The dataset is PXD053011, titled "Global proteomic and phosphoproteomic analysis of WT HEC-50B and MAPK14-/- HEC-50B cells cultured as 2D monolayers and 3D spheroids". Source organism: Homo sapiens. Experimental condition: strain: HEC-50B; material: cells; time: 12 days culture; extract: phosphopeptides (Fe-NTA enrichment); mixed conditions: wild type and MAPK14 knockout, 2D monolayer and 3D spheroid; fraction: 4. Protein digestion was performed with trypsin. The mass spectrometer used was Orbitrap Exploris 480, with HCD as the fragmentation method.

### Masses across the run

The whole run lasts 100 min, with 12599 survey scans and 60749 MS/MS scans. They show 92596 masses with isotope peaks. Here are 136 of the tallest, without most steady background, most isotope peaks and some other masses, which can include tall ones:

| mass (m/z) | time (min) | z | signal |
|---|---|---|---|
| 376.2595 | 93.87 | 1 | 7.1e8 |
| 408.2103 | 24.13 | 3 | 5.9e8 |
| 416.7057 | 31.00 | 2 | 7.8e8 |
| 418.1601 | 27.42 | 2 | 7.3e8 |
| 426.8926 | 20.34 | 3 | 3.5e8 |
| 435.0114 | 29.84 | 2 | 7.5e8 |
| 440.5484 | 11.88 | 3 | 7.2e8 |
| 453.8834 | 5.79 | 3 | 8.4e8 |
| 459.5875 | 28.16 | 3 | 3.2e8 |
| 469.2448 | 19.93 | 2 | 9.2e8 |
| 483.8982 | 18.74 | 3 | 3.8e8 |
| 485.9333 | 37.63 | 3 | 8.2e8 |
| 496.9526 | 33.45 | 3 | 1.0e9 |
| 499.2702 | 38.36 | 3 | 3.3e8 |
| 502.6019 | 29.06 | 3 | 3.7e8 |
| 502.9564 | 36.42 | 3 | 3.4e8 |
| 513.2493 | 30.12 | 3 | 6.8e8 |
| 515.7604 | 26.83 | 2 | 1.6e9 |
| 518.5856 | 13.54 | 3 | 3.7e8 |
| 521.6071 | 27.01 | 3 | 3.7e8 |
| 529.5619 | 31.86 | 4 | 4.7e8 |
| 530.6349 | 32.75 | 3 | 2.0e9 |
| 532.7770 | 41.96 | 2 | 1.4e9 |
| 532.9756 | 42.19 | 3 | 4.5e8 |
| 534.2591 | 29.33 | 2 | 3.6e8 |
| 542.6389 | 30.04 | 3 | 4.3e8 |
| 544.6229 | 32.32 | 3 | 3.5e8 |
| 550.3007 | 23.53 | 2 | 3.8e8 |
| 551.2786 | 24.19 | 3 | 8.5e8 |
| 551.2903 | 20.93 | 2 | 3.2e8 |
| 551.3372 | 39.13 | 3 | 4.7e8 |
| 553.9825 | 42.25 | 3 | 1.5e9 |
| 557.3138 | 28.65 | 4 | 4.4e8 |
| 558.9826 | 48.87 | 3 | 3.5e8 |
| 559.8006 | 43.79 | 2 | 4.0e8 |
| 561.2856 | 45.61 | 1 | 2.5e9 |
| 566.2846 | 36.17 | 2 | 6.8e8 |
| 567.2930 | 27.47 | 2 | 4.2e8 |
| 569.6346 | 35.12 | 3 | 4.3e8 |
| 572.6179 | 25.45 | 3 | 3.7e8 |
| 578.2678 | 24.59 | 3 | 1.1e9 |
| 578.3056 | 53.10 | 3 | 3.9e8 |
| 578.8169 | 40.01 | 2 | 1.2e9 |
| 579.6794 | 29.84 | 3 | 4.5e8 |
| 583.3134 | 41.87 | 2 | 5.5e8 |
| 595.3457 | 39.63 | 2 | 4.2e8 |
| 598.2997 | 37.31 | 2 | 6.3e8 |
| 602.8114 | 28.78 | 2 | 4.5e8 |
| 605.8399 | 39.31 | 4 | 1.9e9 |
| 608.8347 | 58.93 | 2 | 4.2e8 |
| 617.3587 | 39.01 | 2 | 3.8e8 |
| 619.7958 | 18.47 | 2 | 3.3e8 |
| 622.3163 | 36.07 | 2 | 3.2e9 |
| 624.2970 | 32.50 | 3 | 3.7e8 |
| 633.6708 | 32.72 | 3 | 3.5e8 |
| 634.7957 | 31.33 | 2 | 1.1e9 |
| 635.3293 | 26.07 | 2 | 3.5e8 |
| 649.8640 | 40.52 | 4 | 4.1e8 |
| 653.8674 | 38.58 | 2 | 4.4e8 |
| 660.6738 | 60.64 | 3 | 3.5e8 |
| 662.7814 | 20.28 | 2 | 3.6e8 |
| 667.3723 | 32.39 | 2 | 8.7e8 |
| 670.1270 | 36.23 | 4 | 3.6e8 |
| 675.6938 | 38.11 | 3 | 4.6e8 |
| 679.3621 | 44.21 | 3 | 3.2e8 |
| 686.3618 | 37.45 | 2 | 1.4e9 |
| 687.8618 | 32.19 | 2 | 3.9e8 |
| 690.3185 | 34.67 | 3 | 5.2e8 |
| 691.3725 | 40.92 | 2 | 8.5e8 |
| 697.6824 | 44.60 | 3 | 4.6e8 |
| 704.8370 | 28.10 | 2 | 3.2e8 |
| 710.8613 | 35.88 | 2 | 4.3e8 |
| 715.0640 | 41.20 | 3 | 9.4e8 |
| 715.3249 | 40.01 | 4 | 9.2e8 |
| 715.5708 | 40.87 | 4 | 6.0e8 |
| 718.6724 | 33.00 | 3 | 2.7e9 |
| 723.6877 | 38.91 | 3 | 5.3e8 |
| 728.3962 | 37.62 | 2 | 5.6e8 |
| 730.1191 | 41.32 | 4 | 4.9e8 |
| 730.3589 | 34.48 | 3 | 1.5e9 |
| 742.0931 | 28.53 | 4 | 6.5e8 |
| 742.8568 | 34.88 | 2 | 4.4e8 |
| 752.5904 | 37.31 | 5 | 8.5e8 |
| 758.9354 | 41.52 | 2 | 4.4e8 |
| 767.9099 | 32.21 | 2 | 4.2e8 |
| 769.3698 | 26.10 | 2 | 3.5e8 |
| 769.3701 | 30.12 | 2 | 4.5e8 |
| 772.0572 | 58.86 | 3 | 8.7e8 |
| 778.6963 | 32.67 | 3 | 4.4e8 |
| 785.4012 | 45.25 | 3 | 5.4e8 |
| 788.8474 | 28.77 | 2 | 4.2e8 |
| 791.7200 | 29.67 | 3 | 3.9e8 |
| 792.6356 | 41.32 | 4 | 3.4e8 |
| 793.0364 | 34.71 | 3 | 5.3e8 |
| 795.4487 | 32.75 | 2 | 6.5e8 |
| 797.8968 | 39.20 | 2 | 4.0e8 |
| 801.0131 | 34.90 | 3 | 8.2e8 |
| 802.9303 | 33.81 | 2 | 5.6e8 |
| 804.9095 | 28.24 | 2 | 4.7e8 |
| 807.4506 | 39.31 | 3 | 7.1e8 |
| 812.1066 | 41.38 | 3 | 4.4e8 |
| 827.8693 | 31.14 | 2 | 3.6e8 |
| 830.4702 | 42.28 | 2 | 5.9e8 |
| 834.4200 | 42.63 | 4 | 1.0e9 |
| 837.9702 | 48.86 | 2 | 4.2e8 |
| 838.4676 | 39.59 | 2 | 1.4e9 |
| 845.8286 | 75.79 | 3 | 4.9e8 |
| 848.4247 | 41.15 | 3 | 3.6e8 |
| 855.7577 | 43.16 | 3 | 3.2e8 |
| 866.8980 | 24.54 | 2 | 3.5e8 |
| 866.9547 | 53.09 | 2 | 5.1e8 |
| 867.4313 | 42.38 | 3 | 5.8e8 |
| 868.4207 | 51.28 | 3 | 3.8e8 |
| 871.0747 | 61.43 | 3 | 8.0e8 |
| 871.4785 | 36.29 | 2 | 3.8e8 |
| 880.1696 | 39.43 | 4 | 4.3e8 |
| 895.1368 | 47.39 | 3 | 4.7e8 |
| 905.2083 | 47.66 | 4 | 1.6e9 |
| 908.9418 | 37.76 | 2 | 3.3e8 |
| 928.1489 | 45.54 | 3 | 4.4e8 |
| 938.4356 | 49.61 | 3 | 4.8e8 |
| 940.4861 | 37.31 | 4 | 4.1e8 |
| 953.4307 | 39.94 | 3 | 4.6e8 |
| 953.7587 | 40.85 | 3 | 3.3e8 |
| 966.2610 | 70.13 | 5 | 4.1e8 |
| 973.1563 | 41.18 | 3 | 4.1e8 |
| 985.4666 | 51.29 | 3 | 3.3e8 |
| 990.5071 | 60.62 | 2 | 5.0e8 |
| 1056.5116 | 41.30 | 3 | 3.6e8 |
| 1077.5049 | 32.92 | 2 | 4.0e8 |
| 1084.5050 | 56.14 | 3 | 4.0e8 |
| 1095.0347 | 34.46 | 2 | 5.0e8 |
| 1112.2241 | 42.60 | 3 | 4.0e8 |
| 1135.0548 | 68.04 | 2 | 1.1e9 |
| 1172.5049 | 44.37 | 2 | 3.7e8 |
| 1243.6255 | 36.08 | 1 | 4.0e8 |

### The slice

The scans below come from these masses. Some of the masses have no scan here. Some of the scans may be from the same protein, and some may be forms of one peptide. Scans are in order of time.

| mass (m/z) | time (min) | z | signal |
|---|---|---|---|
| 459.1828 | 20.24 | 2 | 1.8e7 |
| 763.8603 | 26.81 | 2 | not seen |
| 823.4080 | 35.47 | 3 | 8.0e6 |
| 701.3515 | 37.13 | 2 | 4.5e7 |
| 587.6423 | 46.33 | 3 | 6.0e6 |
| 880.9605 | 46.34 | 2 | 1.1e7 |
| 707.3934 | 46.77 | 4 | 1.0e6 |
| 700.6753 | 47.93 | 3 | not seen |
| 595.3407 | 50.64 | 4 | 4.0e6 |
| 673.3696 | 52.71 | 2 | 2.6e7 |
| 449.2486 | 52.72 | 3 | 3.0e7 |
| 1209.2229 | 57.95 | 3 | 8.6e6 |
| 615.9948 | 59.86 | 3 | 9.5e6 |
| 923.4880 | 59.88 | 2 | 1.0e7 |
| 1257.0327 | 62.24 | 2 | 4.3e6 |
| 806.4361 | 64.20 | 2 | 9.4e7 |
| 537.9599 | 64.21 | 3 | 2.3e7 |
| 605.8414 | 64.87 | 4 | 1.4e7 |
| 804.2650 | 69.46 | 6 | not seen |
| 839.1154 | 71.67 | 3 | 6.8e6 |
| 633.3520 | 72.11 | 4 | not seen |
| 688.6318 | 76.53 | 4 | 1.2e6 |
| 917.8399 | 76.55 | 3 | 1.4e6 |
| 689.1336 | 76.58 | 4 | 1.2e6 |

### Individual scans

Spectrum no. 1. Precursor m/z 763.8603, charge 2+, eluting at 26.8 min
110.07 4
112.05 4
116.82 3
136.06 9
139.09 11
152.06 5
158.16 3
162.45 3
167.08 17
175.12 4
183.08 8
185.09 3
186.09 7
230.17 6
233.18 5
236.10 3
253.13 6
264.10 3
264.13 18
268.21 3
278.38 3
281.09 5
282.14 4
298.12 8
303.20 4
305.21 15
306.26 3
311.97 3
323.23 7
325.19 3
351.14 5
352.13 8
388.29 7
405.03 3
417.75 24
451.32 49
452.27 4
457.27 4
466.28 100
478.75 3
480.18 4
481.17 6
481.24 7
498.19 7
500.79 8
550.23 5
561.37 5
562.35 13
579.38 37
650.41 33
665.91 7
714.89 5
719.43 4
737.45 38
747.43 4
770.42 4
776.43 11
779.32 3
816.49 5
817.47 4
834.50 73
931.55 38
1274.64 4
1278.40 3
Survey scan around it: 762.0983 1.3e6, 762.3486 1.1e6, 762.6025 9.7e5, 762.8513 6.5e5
Leading candidate: [+42.0106]-SANNS[+79.9663]PPSAQK[+304.2071]
Posterior probability: 98%
Source protein: Serine/threonine-protein kinase D3 (PRKD3, O94806)
Peaks accounted for:
* 466.28 = y6²⁺
* 834.50 = y5
* 451.32 = y1
* 931.55 = y6
* 737.45 = y4
* 579.38 = y2
* 650.41 = y3
* 417.75 = y5²⁺
* 264.13 = int(PPS-H2O)
* 167.08 = int(PS-H2O)
* 305.21 = tag ion
* 562.35 = y2-NH3
* 500.79 = y7-H3PO4²⁺
* 183.08 = b2-H2O
* 481.24 = int(PPSAQ)
* 186.09 = int(AN)
* 498.19 = b5-H3PO4
* 816.49 = y5-H2O
* 561.37 = y2-H2O
* 282.14 = int(PPS)
* 719.43 = y4-H2O
* 817.47 = y5-NH3
* 457.27 = y6-H2O²⁺
* 185.09 = int(PS)

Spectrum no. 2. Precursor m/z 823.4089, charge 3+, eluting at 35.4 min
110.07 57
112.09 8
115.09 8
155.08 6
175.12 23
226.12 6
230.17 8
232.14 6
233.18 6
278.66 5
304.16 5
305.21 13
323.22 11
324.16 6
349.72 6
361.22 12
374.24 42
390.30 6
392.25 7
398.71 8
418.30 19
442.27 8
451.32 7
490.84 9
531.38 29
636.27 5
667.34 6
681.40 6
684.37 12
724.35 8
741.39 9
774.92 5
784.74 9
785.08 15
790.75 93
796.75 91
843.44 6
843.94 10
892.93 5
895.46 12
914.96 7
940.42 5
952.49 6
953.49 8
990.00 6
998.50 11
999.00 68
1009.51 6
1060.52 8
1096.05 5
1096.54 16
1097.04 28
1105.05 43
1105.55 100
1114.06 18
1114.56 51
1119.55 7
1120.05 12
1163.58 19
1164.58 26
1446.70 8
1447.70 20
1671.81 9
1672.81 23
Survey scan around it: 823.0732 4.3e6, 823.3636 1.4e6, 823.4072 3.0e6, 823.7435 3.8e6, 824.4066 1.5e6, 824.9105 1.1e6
Leading candidate: [+304.2071]-S[+79.9663]PARPQPGEGPGGPGGPPEVSR selected as M+1
Posterior probability: 90%
Source protein: Pleckstrin homology domain-containing family A member 4 (PLEKHA4, Q9H4M7)
Peaks accounted for:
* 999.00 = y21²⁺ iso1
* 1164.58 = y13 iso1
* 1672.81 = y18 iso1
* 175.12 = y1
* 1447.70 = y16 iso1
* 1163.58 = y13
* 305.21 = tag ion
* 361.22 = y3
* 684.37 = y6
* 895.46 = y9
* 998.50 = y21²⁺
* 843.94 = b16-H3PO4²⁺ iso1
* 741.39 = y7
* 1671.81 = y18
* 398.71 = b4²⁺
* 112.09 = Imm-R-NH3
* 1446.70 = y16
* 953.49 = y10 iso1
* 349.72 = b4-H3PO4²⁺
* 1009.51 = y11
* 952.49 = y10
* 843.44 = b16-H3PO4²⁺
* 990.00 = y21-NH3²⁺
* 667.34 = y6-NH3

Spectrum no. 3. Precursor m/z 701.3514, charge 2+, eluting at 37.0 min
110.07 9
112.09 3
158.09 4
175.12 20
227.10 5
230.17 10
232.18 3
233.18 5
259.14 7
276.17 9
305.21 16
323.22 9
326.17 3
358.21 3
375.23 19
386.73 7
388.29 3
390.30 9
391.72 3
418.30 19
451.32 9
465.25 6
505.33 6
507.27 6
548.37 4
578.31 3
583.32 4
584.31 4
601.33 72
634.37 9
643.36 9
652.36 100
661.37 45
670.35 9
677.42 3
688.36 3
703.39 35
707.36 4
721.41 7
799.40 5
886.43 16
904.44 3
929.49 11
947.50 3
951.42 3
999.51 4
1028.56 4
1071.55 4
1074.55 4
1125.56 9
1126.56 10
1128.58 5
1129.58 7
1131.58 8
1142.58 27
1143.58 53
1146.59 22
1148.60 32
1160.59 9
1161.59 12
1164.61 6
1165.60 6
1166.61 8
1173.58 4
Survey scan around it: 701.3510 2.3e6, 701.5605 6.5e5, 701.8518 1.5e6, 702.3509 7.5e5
Leading candidate: [+304.2071]-ISES[+79.9663]PEVTR
Posterior probability: 99%
Source protein: Pleckstrin homology domain-containing family A member 4 (PLEKHA4, Q9H4M7)
Peaks accounted for:
* 652.36 = precursor-H3PO4²⁺
* 601.33 = y5
* 703.39 = b4-H3PO4
* 175.12 = y1
* 418.30 = b1
* 375.23 = y3
* 886.43 = y8-H3PO4
* 305.21 = tag ion
* 929.49 = b6-H3PO4
* 276.17 = y2
* 634.37 = b3
* 670.35 = y6-H3PO4
* 390.30 = a1
* 259.14 = y2-NH3
* 505.33 = b2
* 227.10 = int(PE)
* 799.40 = y7-H3PO4
* 584.31 = y5-NH3
* 1028.56 = b7-H3PO4
* 158.09 = y1-NH3
* 583.32 = y5-H2O
* 112.09 = Imm-R-NH3
* 326.17 = int(PEV)
* 358.21 = y3-NH3

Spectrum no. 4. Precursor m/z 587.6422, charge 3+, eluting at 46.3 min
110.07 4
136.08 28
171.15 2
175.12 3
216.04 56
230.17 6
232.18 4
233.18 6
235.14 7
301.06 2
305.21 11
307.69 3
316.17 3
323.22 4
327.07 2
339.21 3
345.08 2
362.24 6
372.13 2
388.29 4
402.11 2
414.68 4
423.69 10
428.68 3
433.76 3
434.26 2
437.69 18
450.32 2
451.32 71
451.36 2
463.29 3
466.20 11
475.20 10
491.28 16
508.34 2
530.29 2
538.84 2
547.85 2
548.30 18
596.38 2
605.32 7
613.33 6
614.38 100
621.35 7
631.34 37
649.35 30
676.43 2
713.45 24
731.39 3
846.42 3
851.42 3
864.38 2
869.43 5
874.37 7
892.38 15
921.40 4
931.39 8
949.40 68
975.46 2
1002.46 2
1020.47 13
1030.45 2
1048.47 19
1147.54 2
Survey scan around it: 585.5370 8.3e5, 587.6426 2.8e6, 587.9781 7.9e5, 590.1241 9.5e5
Leading candidate: [+304.2071]-GEGTY[+79.9663]GVVYK[+304.2071]
Posterior probability: 98%
Source protein: Cyclin-dependent kinase 2 (CDK2, P24941) (or a close relative)
Peaks accounted for:
* 614.38 = y2
* 451.32 = y1
* 949.40 = b6
* 216.04 = Imm-Y(ph)
* 631.34 = b4-H2O
* 649.35 = b4
* 136.08 = Imm-Y
* 713.45 = y3
* 1048.47 = b7
* 548.30 = b3
* 491.28 = b2
* 892.38 = b5
* 1020.47 = a7
* 305.21 = tag ion
* 931.39 = b6-H2O
* 874.37 = b5-H2O
* 621.35 = a4
* 362.24 = b1
* 921.40 = a6
* 463.29 = a2
* 307.69 = y2²⁺
* 402.11 = int(GTY[+79.9663])
* 345.08 = int(TY[+79.9663])
* 530.29 = b3-H2O
* 327.07 = int(TY[+79.9663]-H2O)
* 1030.45 = b7-H2O
* 1147.54 = b8
* 864.38 = a5
* 301.06 = int(Y[+79.9663]G)
* 596.38 = y2-H2O

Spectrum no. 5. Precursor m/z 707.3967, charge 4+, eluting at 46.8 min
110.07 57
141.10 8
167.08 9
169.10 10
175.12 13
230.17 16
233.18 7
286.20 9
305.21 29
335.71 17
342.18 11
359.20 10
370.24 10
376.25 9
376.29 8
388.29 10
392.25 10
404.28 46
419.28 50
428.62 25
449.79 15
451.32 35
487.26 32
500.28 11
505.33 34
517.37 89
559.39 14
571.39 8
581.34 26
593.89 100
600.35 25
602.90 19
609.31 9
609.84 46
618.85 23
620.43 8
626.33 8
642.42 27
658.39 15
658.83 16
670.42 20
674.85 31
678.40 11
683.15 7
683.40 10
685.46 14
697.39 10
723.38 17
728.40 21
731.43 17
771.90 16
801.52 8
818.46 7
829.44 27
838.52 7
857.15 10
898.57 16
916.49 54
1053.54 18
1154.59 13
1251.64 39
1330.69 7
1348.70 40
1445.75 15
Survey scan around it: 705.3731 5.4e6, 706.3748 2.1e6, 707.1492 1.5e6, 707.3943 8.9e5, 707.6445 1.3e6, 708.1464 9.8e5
Leading candidate: [+304.2071]-VIPAK[+304.2071]S[+79.9663]PPPPTHSTQLGAPSR
Posterior probability: 99%
Source protein: Myocyte-specific enhancer factor 2D (MEF2D, Q14814)
Peaks accounted for:
* 593.89 = b6-H3PO4²⁺
* 517.37 = b2
* 110.07 = Imm-H
* 916.49 = y9
* 404.28 = b1
* 1348.70 = y13
* 1251.64 = y12
* 487.26 = y5
* 674.85 = y13²⁺
* 305.21 = tag ion
* 642.42 = b7-H3PO4²⁺
* 600.35 = y6
* 728.40 = y7
* 1053.54 = y10
* 723.38 = y14²⁺
* 731.43 = b8-NH3²⁺
* 771.90 = y15²⁺
* 1445.75 = y14
* 559.39 = b5²⁺
* 685.46 = b4
* 1154.59 = y11
* 175.12 = y1
* 342.18 = y3-NH3
* 359.20 = y3
* 169.10 = int(PA)
* 141.10 = int(PA-CO)
* 376.29 = a1
* 626.33 = y12²⁺
* 1330.69 = y13-H2O
* 838.52 = b11-H3PO4²⁺

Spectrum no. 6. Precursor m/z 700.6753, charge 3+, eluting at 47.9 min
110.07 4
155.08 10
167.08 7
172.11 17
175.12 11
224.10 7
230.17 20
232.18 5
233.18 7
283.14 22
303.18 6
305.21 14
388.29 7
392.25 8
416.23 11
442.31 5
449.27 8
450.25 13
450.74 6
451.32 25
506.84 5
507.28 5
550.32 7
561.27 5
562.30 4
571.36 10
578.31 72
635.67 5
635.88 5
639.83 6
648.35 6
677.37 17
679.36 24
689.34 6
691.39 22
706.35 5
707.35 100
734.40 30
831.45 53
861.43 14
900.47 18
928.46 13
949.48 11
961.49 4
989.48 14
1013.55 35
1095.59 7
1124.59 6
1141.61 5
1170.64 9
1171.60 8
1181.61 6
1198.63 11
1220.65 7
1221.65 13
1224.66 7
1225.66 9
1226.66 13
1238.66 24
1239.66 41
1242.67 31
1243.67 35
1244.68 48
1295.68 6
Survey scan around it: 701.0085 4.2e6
Leading candidate: [+304.2071]-SGEEPGQLS[+79.9663]PGVQFQR
Posterior probability: 99%
Source protein: Cyclin-dependent kinase 18 (CDK18, Q07002)
Peaks accounted for:
* 707.35 = b4
* 578.31 = b3
* 831.45 = y7
* 1013.55 = y9-H3PO4
* 734.40 = y6
* 679.36 = a4
* 283.14 = int(PGQ)
* 900.47 = y8-H3PO4
* 677.37 = y5
* 305.21 = tag ion
* 989.48 = b7
* 861.43 = b6
* 450.25 = y3
* 175.12 = y1
* 416.23 = y7²⁺
* 1198.63 = y11-H3PO4
* 155.08 = int(PG)
* 392.25 = b1
* 449.27 = b2
* 550.32 = a3
* 450.74 = y8-H3PO4²⁺
* 1295.68 = y12-H3PO4
* 303.18 = y2
* 648.35 = y12-H3PO4²⁺
* 689.34 = b4-H2O
* 1141.61 = y10-H3PO4
* 561.27 = y4-NH3
* 507.28 = y9-H3PO4²⁺
* 961.49 = a7

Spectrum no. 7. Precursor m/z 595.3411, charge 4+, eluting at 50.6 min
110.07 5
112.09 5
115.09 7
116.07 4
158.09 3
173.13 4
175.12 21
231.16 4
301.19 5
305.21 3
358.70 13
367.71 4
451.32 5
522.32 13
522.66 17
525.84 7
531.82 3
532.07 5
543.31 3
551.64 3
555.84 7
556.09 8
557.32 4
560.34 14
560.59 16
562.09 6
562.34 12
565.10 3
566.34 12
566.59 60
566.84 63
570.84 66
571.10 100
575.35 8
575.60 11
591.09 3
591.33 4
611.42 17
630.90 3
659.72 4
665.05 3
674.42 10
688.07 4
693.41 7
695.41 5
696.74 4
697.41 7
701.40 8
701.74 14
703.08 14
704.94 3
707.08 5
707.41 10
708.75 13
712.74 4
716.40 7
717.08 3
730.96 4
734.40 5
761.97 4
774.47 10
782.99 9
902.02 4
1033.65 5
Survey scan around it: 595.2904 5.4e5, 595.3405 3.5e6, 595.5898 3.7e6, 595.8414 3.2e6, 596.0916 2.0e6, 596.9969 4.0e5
Leading candidate: [+304.2071]-RAS[+79.9663]DSLSARPSVRPLLLR
Posterior probability: 75%
Runners-up: [+304.2071]-RASDS[+79.9663]LSARPSVRPLLLR (5%); [+304.2071]-RASDSLS[+79.9663]ARPSVRPLLLR (5%)
Same sequence; the site is what is uncertain.
Source protein: Phospholipid-transporting ATPase IG (ATP11C, Q8NB49)
Peaks accounted for under the best match:
* 571.10 = precursor-H3PO4⁴⁺ iso1
* 570.84 = precursor-H3PO4⁴⁺
* 175.12 = y1
* 522.66 = y14³⁺ iso1
* 611.42 = y5
* 358.70 = b4-H3PO4²⁺
* 522.32 = y14³⁺
* 774.47 = y14-NH3²⁺
* 674.42 = y12-NH3²⁺
* 782.99 = y14²⁺
* 525.84 = y9²⁺
* 716.40 = b4-H3PO4
* 1033.65 = y9-NH3
* 112.09 = Imm-R-NH3
* 301.19 = b3-H3PO4²⁺
* 591.33 = precursor-NH3⁴⁺ iso1
* 231.16 = b1²⁺
* 730.96 = y13-NH3²⁺
* 591.09 = precursor-NH3⁴⁺
* 158.09 = y1-NH3
* 630.90 = y11-NH3²⁺
* 305.21 = tag ion

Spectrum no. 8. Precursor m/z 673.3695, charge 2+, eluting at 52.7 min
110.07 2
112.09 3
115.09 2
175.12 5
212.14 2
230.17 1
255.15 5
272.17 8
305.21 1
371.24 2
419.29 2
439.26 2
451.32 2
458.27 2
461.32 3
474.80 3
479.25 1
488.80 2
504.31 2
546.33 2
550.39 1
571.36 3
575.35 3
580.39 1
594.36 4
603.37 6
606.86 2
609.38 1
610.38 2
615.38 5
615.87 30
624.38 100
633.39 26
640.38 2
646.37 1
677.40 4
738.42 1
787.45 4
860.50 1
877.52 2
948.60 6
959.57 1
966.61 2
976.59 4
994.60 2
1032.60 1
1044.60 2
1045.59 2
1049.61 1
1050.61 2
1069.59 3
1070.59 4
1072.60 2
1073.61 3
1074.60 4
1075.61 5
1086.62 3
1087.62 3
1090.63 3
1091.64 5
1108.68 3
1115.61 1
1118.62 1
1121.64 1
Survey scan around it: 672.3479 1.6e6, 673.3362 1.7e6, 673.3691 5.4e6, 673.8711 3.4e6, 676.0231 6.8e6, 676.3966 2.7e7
Leading candidate: [+304.2071]-RFS[+79.9663]LSVPR
Posterior probability: 99%
Source protein: Cyclin-dependent kinase 18 (CDK18, Q07002)
Peaks accounted for:
* 624.38 = precursor-H3PO4²⁺
* 272.17 = y2
* 255.15 = y2-NH3
* 175.12 = y1
* 787.45 = y7-H3PO4
* 677.40 = b3-H3PO4
* 976.59 = b6-H3PO4
* 571.36 = y5
* 461.32 = b1
* 112.09 = Imm-R-NH3
* 640.38 = y6-H3PO4
* 877.52 = b5-H3PO4
* 371.24 = y3
* 458.27 = y4
* 439.26 = b5-H3PO4²⁺
* 488.80 = b6-H3PO4²⁺
* 479.25 = b5-H2O²⁺
* 580.39 = a2
* 305.21 = tag ion

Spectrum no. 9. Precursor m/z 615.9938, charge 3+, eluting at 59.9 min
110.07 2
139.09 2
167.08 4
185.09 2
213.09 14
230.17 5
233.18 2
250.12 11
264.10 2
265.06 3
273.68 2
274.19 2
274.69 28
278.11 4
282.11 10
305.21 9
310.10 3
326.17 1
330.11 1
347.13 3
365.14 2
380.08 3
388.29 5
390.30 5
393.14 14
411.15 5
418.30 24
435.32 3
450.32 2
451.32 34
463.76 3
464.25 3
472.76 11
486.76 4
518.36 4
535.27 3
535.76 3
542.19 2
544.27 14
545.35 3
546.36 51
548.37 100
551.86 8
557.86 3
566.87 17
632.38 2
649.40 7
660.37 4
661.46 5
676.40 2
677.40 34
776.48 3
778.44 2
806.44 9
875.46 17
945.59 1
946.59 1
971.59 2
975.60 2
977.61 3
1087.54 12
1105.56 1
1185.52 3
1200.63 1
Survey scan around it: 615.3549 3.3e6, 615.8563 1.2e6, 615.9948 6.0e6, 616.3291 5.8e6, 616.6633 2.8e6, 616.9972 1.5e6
Leading candidate: [+304.2071]-LQMES[+79.9663]PDLPK[+304.2071]
Posterior probability: 99%
Source protein: Cyclin-dependent kinase 18 (CDK18, Q07002)
Peaks accounted for:
* 548.37 = y2
* 546.36 = b2
* 677.40 = b3
* 451.32 = y1
* 274.69 = y2²⁺
* 418.30 = b1
* 875.46 = b5-H3PO4
* 213.09 = int(PD)
* 1087.54 = b7-H3PO4
* 305.21 = tag ion
* 806.44 = b4
* 649.40 = a3
* 390.30 = a1
* 661.46 = y3
* 518.36 = a2
* 660.37 = b3-NH3
* 1185.52 = b7
* 776.48 = y4
* 265.06 = int(S[+79.9663]P)
* 380.08 = int(S[+79.9663]PD)
* 778.44 = a4
* 185.09 = int(PD-CO)
* 1200.63 = b8-H3PO4
* 326.17 = int(PDL)

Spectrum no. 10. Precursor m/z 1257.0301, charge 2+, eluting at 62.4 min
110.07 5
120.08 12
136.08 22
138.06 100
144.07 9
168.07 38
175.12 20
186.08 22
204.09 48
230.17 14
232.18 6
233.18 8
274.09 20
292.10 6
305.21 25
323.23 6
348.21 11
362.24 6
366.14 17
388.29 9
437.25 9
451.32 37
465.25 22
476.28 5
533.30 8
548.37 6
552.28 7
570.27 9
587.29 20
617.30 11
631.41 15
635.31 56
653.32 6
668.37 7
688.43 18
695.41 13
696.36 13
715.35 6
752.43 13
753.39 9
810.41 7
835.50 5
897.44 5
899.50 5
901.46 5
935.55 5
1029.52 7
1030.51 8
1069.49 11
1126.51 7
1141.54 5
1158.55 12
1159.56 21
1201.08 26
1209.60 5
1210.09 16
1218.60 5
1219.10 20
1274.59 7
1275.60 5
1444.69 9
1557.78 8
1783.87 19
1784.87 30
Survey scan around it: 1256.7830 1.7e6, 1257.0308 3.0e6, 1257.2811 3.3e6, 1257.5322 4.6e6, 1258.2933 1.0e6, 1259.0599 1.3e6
Leading candidate: not identified

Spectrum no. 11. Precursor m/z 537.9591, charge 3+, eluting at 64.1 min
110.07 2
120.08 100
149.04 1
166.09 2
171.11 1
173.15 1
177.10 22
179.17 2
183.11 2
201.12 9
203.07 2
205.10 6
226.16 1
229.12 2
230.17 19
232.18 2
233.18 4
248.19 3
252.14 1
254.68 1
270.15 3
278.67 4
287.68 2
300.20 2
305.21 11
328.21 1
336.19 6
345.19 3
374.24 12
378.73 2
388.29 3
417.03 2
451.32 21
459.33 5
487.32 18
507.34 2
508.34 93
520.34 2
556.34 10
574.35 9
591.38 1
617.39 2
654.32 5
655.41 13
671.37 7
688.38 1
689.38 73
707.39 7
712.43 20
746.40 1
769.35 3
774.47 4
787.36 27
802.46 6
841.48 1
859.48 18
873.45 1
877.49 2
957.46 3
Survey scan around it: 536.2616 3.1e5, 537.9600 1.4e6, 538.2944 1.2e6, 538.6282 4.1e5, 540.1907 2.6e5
Leading candidate: [+304.2071]-S[+79.9663]LSDIGFGK[+304.2071]
Posterior probability: 99%
Source protein: Cyclin-dependent kinase 18 (CDK18, Q07002)
Peaks accounted for:
* 120.08 = Imm-F
* 508.34 = y2
* 689.38 = b4-H3PO4
* 787.36 = b4
* 177.10 = int(GF-CO)
* 451.32 = y1
* 712.43 = y4
* 859.48 = b6-H3PO4
* 487.32 = b2-H3PO4
* 655.41 = y3
* 305.21 = tag ion
* 574.35 = b3-H3PO4
* 201.12 = int(LS)
* 802.46 = b5-H3PO4
* 205.10 = int(GF)
* 654.32 = b3-H2O
* 769.35 = b4-H2O
* 957.46 = b6
* 203.07 = int(SD)
* 229.12 = int(DI)
* 183.11 = int(LS-H2O)
* 171.11 = int(IG)
* 328.21 = y3²⁺
* 254.68 = y2²⁺
* 226.16 = y1²⁺

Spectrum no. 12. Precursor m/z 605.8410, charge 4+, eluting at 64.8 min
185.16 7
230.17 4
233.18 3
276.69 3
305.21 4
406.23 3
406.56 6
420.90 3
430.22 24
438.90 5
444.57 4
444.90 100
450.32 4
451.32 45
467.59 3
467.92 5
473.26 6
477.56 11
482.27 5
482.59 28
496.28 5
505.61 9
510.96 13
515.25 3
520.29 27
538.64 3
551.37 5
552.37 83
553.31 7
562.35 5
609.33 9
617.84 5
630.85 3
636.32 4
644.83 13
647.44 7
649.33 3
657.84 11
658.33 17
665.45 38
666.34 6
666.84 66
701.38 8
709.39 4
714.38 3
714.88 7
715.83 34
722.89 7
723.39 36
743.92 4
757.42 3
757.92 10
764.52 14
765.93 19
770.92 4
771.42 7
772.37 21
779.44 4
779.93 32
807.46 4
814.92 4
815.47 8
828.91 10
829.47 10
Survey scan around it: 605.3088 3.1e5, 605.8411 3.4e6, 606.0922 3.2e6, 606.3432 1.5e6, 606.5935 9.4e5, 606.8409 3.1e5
Leading candidate: [+304.2071]-S[+79.9663]TSRDRLDDIIVLTK[+304.2071]
Posterior probability: 50%
Runners-up: [+304.2071]-STS[+79.9663]RDRLDDIIVLTK[+304.2071] (25%); [+304.2071]-ST[+79.9663]SRDRLDDIIVLTK[+304.2071] (20%)
Same sequence; the site is what is uncertain.
Source protein: LysM and putative peptidoglycan-binding domain-containing protein 3 (LYSMD3, Q7Z3D4)
Peaks accounted for under the best match:
* 552.37 = y2
* 666.84 = b9-H3PO4²⁺
* 451.32 = y1
* 665.45 = y3
* 723.39 = b10-H3PO4²⁺
* 715.83 = b9²⁺
* 779.93 = b11-H3PO4²⁺
* 772.37 = b10²⁺
* 764.52 = y4
* 477.56 = b9³⁺
* 828.91 = b11²⁺
* 609.33 = b8-H3PO4²⁺
* 647.44 = y3-H2O
* 305.21 = tag ion
* 276.69 = y2²⁺
* 515.25 = b10³⁺

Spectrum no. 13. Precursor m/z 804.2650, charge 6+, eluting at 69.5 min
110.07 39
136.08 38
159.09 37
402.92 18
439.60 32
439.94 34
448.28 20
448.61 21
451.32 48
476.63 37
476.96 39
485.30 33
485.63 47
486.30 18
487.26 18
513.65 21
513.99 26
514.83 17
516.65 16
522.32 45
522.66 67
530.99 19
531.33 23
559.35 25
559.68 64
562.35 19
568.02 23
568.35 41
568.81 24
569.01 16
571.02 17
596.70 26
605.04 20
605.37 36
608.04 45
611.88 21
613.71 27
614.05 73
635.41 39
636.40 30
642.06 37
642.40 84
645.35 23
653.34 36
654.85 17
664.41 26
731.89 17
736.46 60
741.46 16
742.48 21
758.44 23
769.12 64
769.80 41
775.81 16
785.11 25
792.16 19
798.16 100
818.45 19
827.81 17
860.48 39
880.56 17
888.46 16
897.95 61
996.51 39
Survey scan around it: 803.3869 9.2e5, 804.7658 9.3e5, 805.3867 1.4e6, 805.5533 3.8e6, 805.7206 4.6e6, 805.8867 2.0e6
Leading candidate: [+304.2071]-RLSNVS[+79.9663]LPGPGLSVPRPLQPEYVALPSEESHVHQEPSK[+304.2071] selected as M+1
Posterior probability: 55%
Source protein: Serine/threonine-protein kinase D3 (PRKD3, O94806), if the peptide is right
Peaks accounted for:
* 897.95 = y13²⁺
* 451.32 = y1
* 110.07 = Imm-H
* 860.48 = b21³⁺
* 635.41 = y3
* 136.08 = Imm-Y
* 785.11 = b19³⁺
* 568.81 = b7-H2O²⁺
* 758.44 = b4-NH3
* 654.85 = b9²⁺
* 731.89 = b11²⁺

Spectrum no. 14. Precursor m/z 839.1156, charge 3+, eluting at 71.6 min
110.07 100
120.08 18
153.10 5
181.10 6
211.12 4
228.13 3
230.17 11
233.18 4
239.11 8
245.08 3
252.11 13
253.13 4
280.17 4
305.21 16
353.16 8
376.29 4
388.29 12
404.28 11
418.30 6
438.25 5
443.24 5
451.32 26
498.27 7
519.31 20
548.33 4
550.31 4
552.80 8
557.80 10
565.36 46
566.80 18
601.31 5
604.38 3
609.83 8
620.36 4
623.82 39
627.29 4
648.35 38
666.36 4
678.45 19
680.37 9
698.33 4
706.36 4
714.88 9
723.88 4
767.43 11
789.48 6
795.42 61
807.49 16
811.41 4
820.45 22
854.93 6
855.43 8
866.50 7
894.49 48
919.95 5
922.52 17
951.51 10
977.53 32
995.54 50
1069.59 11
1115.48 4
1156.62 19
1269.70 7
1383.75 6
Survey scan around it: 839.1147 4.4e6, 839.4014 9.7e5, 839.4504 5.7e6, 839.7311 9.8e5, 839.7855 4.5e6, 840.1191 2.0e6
Leading candidate: [+304.2071]-VDEFVTHNLSFDEINK[+304.2071]
Posterior probability: 99%
Source protein: Alcohol dehydrogenase class-3 (ADH5, P11766)
Peaks accounted for:
* 110.07 = Imm-H
* 795.42 = b4
* 995.54 = b6
* 894.49 = b5
* 565.36 = y2
* 623.82 = b8²⁺
* 648.35 = b3
* 977.53 = b6-H2O
* 451.32 = y1
* 519.31 = b2
* 1156.62 = y7
* 678.45 = y3
* 566.80 = b7²⁺
* 120.08 = Imm-F
* 922.52 = y5
* 807.49 = y4
* 305.21 = tag ion
* 252.11 = int(HN)
* 404.28 = b1
* 767.43 = a4
* 1069.59 = y6
* 557.80 = b7-H2O²⁺
* 714.88 = b10-H2O²⁺
* 680.37 = b9²⁺
* 239.11 = int(TH)
* 855.43 = b12²⁺ iso1
* 353.16 = int(THN)
* 866.50 = a5
* 1269.70 = y8
* 789.48 = y4-H2O
* 854.93 = b12²⁺
* 1383.75 = y9
* 211.12 = int(TH-CO)
* 723.88 = b10²⁺
* 548.33 = y2-NH3
* 376.29 = a1
* 620.36 = a3
* 228.13 = int(NL)
* 245.08 = int(DE)

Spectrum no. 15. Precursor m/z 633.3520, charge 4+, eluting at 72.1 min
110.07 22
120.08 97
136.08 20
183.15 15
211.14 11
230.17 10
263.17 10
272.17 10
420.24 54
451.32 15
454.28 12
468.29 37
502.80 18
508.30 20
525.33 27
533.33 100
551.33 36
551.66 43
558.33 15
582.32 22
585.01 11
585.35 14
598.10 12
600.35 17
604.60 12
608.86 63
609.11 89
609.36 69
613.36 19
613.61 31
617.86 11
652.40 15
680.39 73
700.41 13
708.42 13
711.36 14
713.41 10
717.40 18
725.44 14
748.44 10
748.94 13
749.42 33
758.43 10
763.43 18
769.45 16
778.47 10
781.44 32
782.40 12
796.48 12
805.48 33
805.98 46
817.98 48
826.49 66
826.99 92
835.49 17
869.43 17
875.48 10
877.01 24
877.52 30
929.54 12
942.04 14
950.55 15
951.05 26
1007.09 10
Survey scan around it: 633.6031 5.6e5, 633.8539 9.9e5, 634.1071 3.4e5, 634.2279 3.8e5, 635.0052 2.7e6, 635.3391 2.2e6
Leading candidate: [+304.2071]-DLFTPLSRPPS[+79.9663]PLSLPRPR
Posterior probability: 95%
Source protein: Pleckstrin homology domain-containing family A member 4 (PLEKHA4, Q9H4M7)
Peaks accounted for:
* 533.33 = b2
* 120.08 = Imm-F
* 826.99 = y15-H3PO4²⁺ iso1
* 609.11 = precursor-H3PO4⁴⁺ iso1
* 680.39 = b3
* 609.36 = precursor-H3PO4⁴⁺ iso2
* 826.49 = y15-H3PO4²⁺
* 608.86 = precursor-H3PO4⁴⁺
* 420.24 = b1
* 468.29 = y8²⁺
* 551.33 = y10-H3PO4²⁺
* 749.42 = b11-H3PO4²⁺
* 781.44 = b4
* 877.52 = y16-H3PO4²⁺ iso1
* 525.33 = y4
* 951.05 = y17-H3PO4²⁺ iso1
* 877.01 = y16-H3PO4²⁺
* 508.30 = y4-NH3
* 502.80 = y9-H3PO4²⁺
* 763.43 = b4-H2O
* 950.55 = y17-H3PO4²⁺
* 652.40 = a3
* 183.15 = int(PL-CO)
* 725.44 = y6
* 708.42 = y6-NH3
* 454.28 = int(PLSR)
* 617.86 = b8²⁺
* 211.14 = int(PL)
* 272.17 = y2
* 1007.09 = y18-H3PO4²⁺
* 875.48 = y15²⁺
* 263.17 = y4²⁺

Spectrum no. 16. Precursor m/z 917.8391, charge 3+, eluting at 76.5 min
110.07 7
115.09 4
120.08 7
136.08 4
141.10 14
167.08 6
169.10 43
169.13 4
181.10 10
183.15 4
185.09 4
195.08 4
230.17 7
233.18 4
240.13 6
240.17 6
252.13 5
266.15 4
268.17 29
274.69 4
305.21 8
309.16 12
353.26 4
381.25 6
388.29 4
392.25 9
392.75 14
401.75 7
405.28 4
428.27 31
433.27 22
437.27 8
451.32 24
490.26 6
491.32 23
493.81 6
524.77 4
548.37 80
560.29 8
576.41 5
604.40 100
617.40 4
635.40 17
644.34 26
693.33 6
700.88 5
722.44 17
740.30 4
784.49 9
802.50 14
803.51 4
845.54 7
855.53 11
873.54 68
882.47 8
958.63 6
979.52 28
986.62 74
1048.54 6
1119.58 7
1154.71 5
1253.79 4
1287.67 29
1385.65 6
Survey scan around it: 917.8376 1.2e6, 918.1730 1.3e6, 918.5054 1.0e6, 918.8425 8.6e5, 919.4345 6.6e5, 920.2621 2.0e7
Leading candidate: [+304.2071]-SVLPTAIPAVLPAAS[+79.9663]PC[+57.0215]SSPK[+304.2071]
Posterior probability: 99%
Source protein: Serine/threonine-protein kinase D3 (PRKD3, O94806)
Peaks accounted for:
* 604.40 = b3
* 548.37 = y2
* 986.62 = b7
* 873.54 = b6
* 169.10 = int(PA)
* 1287.67 = y10-H3PO4
* 268.17 = int(PAV)
* 979.52 = y6
* 644.34 = y10-H3PO4²⁺
* 451.32 = y1
* 491.32 = b2
* 722.44 = y4
* 635.40 = y3
* 141.10 = int(PA-CO)
* 802.50 = b5
* 855.53 = b6-H2O
* 392.25 = b1
* 784.49 = b5-H2O
* 305.21 = tag ion
* 882.47 = y5
* 560.29 = y8-H3PO4²⁺
* 1119.58 = y8-H3PO4
* 845.54 = a6
* 1048.54 = y7-H3PO4
* 381.25 = int(IPAV)
* 693.33 = y10²⁺
* 167.08 = int(SP-H2O)
* 490.26 = y6²⁺
* 240.13 = int(PAA)
* 958.63 = a7
* 1385.65 = y10
* 1154.71 = b9
* 700.88 = y11-H3PO4²⁺
* 576.41 = a3
* 524.77 = y7-H3PO4²⁺
* 274.69 = y2²⁺
* 185.09 = int(SP)
* 1253.79 = b10

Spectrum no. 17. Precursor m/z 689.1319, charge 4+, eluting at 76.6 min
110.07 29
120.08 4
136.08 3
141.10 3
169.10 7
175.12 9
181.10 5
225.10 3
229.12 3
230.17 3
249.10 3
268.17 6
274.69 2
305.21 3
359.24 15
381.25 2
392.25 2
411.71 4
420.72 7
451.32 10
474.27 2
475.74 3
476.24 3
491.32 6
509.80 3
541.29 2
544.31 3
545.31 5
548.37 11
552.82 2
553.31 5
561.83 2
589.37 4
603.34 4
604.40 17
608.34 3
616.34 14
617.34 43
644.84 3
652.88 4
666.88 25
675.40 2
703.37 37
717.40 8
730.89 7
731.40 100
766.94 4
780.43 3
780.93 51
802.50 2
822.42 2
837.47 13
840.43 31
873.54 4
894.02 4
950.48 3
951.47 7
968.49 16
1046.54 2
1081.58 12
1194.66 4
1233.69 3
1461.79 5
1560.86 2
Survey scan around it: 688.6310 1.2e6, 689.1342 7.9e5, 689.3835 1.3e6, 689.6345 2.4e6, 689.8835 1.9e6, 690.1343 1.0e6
Leading candidate: [+304.2071]-SVLPTAIPAVLPAAS[+79.9663]PC[+57.0215]SSPK[+304.2071] selected as M+2
Posterior probability: 30%
Runners-up: [+304.2071]-SVLPTAIPAVLPAASPC[+57.0215]SS[+79.9663]PK[+304.2071] selected as M+2 (25%); [+304.2071]-SVLPTAIPAVLPAASPC[+57.0215]S[+79.9663]SPK[+304.2071] selected as M+2 (10%)
Same sequence; the site is what is uncertain.
Source protein: Serine/threonine-protein kinase D3 (PRKD3, O94806), if the peptide is right
Peaks accounted for under the best match:
* 604.40 = b3
* 548.37 = y2
* 451.32 = y1
* 491.32 = b2
* 873.54 = b6
* 305.21 = tag ion
* 392.25 = b1
* 802.50 = b5
* 274.69 = y2²⁺

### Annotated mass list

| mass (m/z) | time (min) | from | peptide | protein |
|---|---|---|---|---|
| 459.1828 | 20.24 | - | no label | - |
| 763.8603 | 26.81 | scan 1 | [+42.0106]-SANNS[+79.9663]PPSAQK[+304.2071] | PRKD3 |
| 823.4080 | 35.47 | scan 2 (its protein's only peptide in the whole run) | [+304.2071]-S[+79.9663]PARPQPGEGPGGPGGPPEVSR selected as M+1 | PLEKHA4 (rests on one peptide) |
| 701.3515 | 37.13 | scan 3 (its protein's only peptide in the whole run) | [+304.2071]-ISES[+79.9663]PEVTR | PLEKHA4 (rests on one peptide) |
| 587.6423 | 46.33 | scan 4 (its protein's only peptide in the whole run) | [+304.2071]-GEGTY[+79.9663]GVVYK[+304.2071] | CDK2 (or a close relative) (rests on one peptide) |
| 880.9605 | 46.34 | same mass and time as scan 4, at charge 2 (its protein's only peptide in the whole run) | [+304.2071]-GEGTY[+79.9663]GVVYK[+304.2071] | CDK2 (or a close relative) (rests on one peptide) |
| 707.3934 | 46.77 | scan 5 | [+304.2071]-VIPAK[+304.2071]S[+79.9663]PPPPTHSTQLGAPSR | MEF2D |
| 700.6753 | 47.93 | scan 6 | [+304.2071]-SGEEPGQLS[+79.9663]PGVQFQR | CDK18 |
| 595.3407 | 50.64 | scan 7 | [+304.2071]-RAS[+79.9663]DSLSARPSVRPLLLR (site uncertain) | ATP11C |
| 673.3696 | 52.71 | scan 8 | [+304.2071]-RFS[+79.9663]LSVPR | CDK18 |
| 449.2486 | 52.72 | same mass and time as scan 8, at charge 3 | [+304.2071]-RFS[+79.9663]LSVPR | CDK18 |
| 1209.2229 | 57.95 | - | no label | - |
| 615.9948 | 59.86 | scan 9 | [+304.2071]-LQMES[+79.9663]PDLPK[+304.2071] | CDK18 |
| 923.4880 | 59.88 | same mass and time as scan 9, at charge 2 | [+304.2071]-LQMES[+79.9663]PDLPK[+304.2071] | CDK18 |
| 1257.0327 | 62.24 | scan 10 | no label | - |
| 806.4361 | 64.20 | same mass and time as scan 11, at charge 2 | [+304.2071]-S[+79.9663]LSDIGFGK[+304.2071] | CDK18 |
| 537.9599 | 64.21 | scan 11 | [+304.2071]-S[+79.9663]LSDIGFGK[+304.2071] | CDK18 |
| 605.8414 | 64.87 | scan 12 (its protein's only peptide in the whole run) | [+304.2071]-S[+79.9663]TSRDRLDDIIVLTK[+304.2071] (site uncertain) | LYSMD3 (rests on one peptide) |
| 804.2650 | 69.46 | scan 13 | [+304.2071]-RLSNVS[+79.9663]LPGPGLSVPRPLQPEYVALPSEESHVHQEPSK[+304.2071] selected as M+1 (uncertain) | PRKD3, if the peptide is right |
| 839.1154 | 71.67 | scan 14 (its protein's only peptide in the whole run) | [+304.2071]-VDEFVTHNLSFDEINK[+304.2071] | ADH5 (rests on one peptide) |
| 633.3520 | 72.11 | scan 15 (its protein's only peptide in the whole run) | [+304.2071]-DLFTPLSRPPS[+79.9663]PLSLPRPR | PLEKHA4 (rests on one peptide) |
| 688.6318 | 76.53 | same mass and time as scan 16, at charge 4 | [+304.2071]-SVLPTAIPAVLPAAS[+79.9663]PC[+57.0215]SSPK[+304.2071] | PRKD3 |
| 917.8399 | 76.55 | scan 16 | [+304.2071]-SVLPTAIPAVLPAAS[+79.9663]PC[+57.0215]SSPK[+304.2071] | PRKD3 |
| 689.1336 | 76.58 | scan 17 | [+304.2071]-SVLPTAIPAVLPAAS[+79.9663]PC[+57.0215]SSPK[+304.2071] selected as M+2 (only a guess) | PRKD3, if the peptide is right |

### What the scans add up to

- Scans 1 and 16: 2 peptides of Serine/threonine-protein kinase D3 (PRKD3, O94806). These scans cover residues 2-33 of its 890 residues. Scans 13 and 17 may belong here too.
- Scans 2, 3 and 15: 3 peptides of Pleckstrin homology domain-containing family A member 4 (PLEKHA4, Q9H4M7). These scans cover residues 164-185, 191-199 and 231-249 of its 779 residues.
- Scans 6, 8, 9 and 11: 4 peptides of Cyclin-dependent kinase 18 (CDK18, Q07002). These scans cover residues 12-19, 66-81, 113-122 and 132-140 of its 474 residues.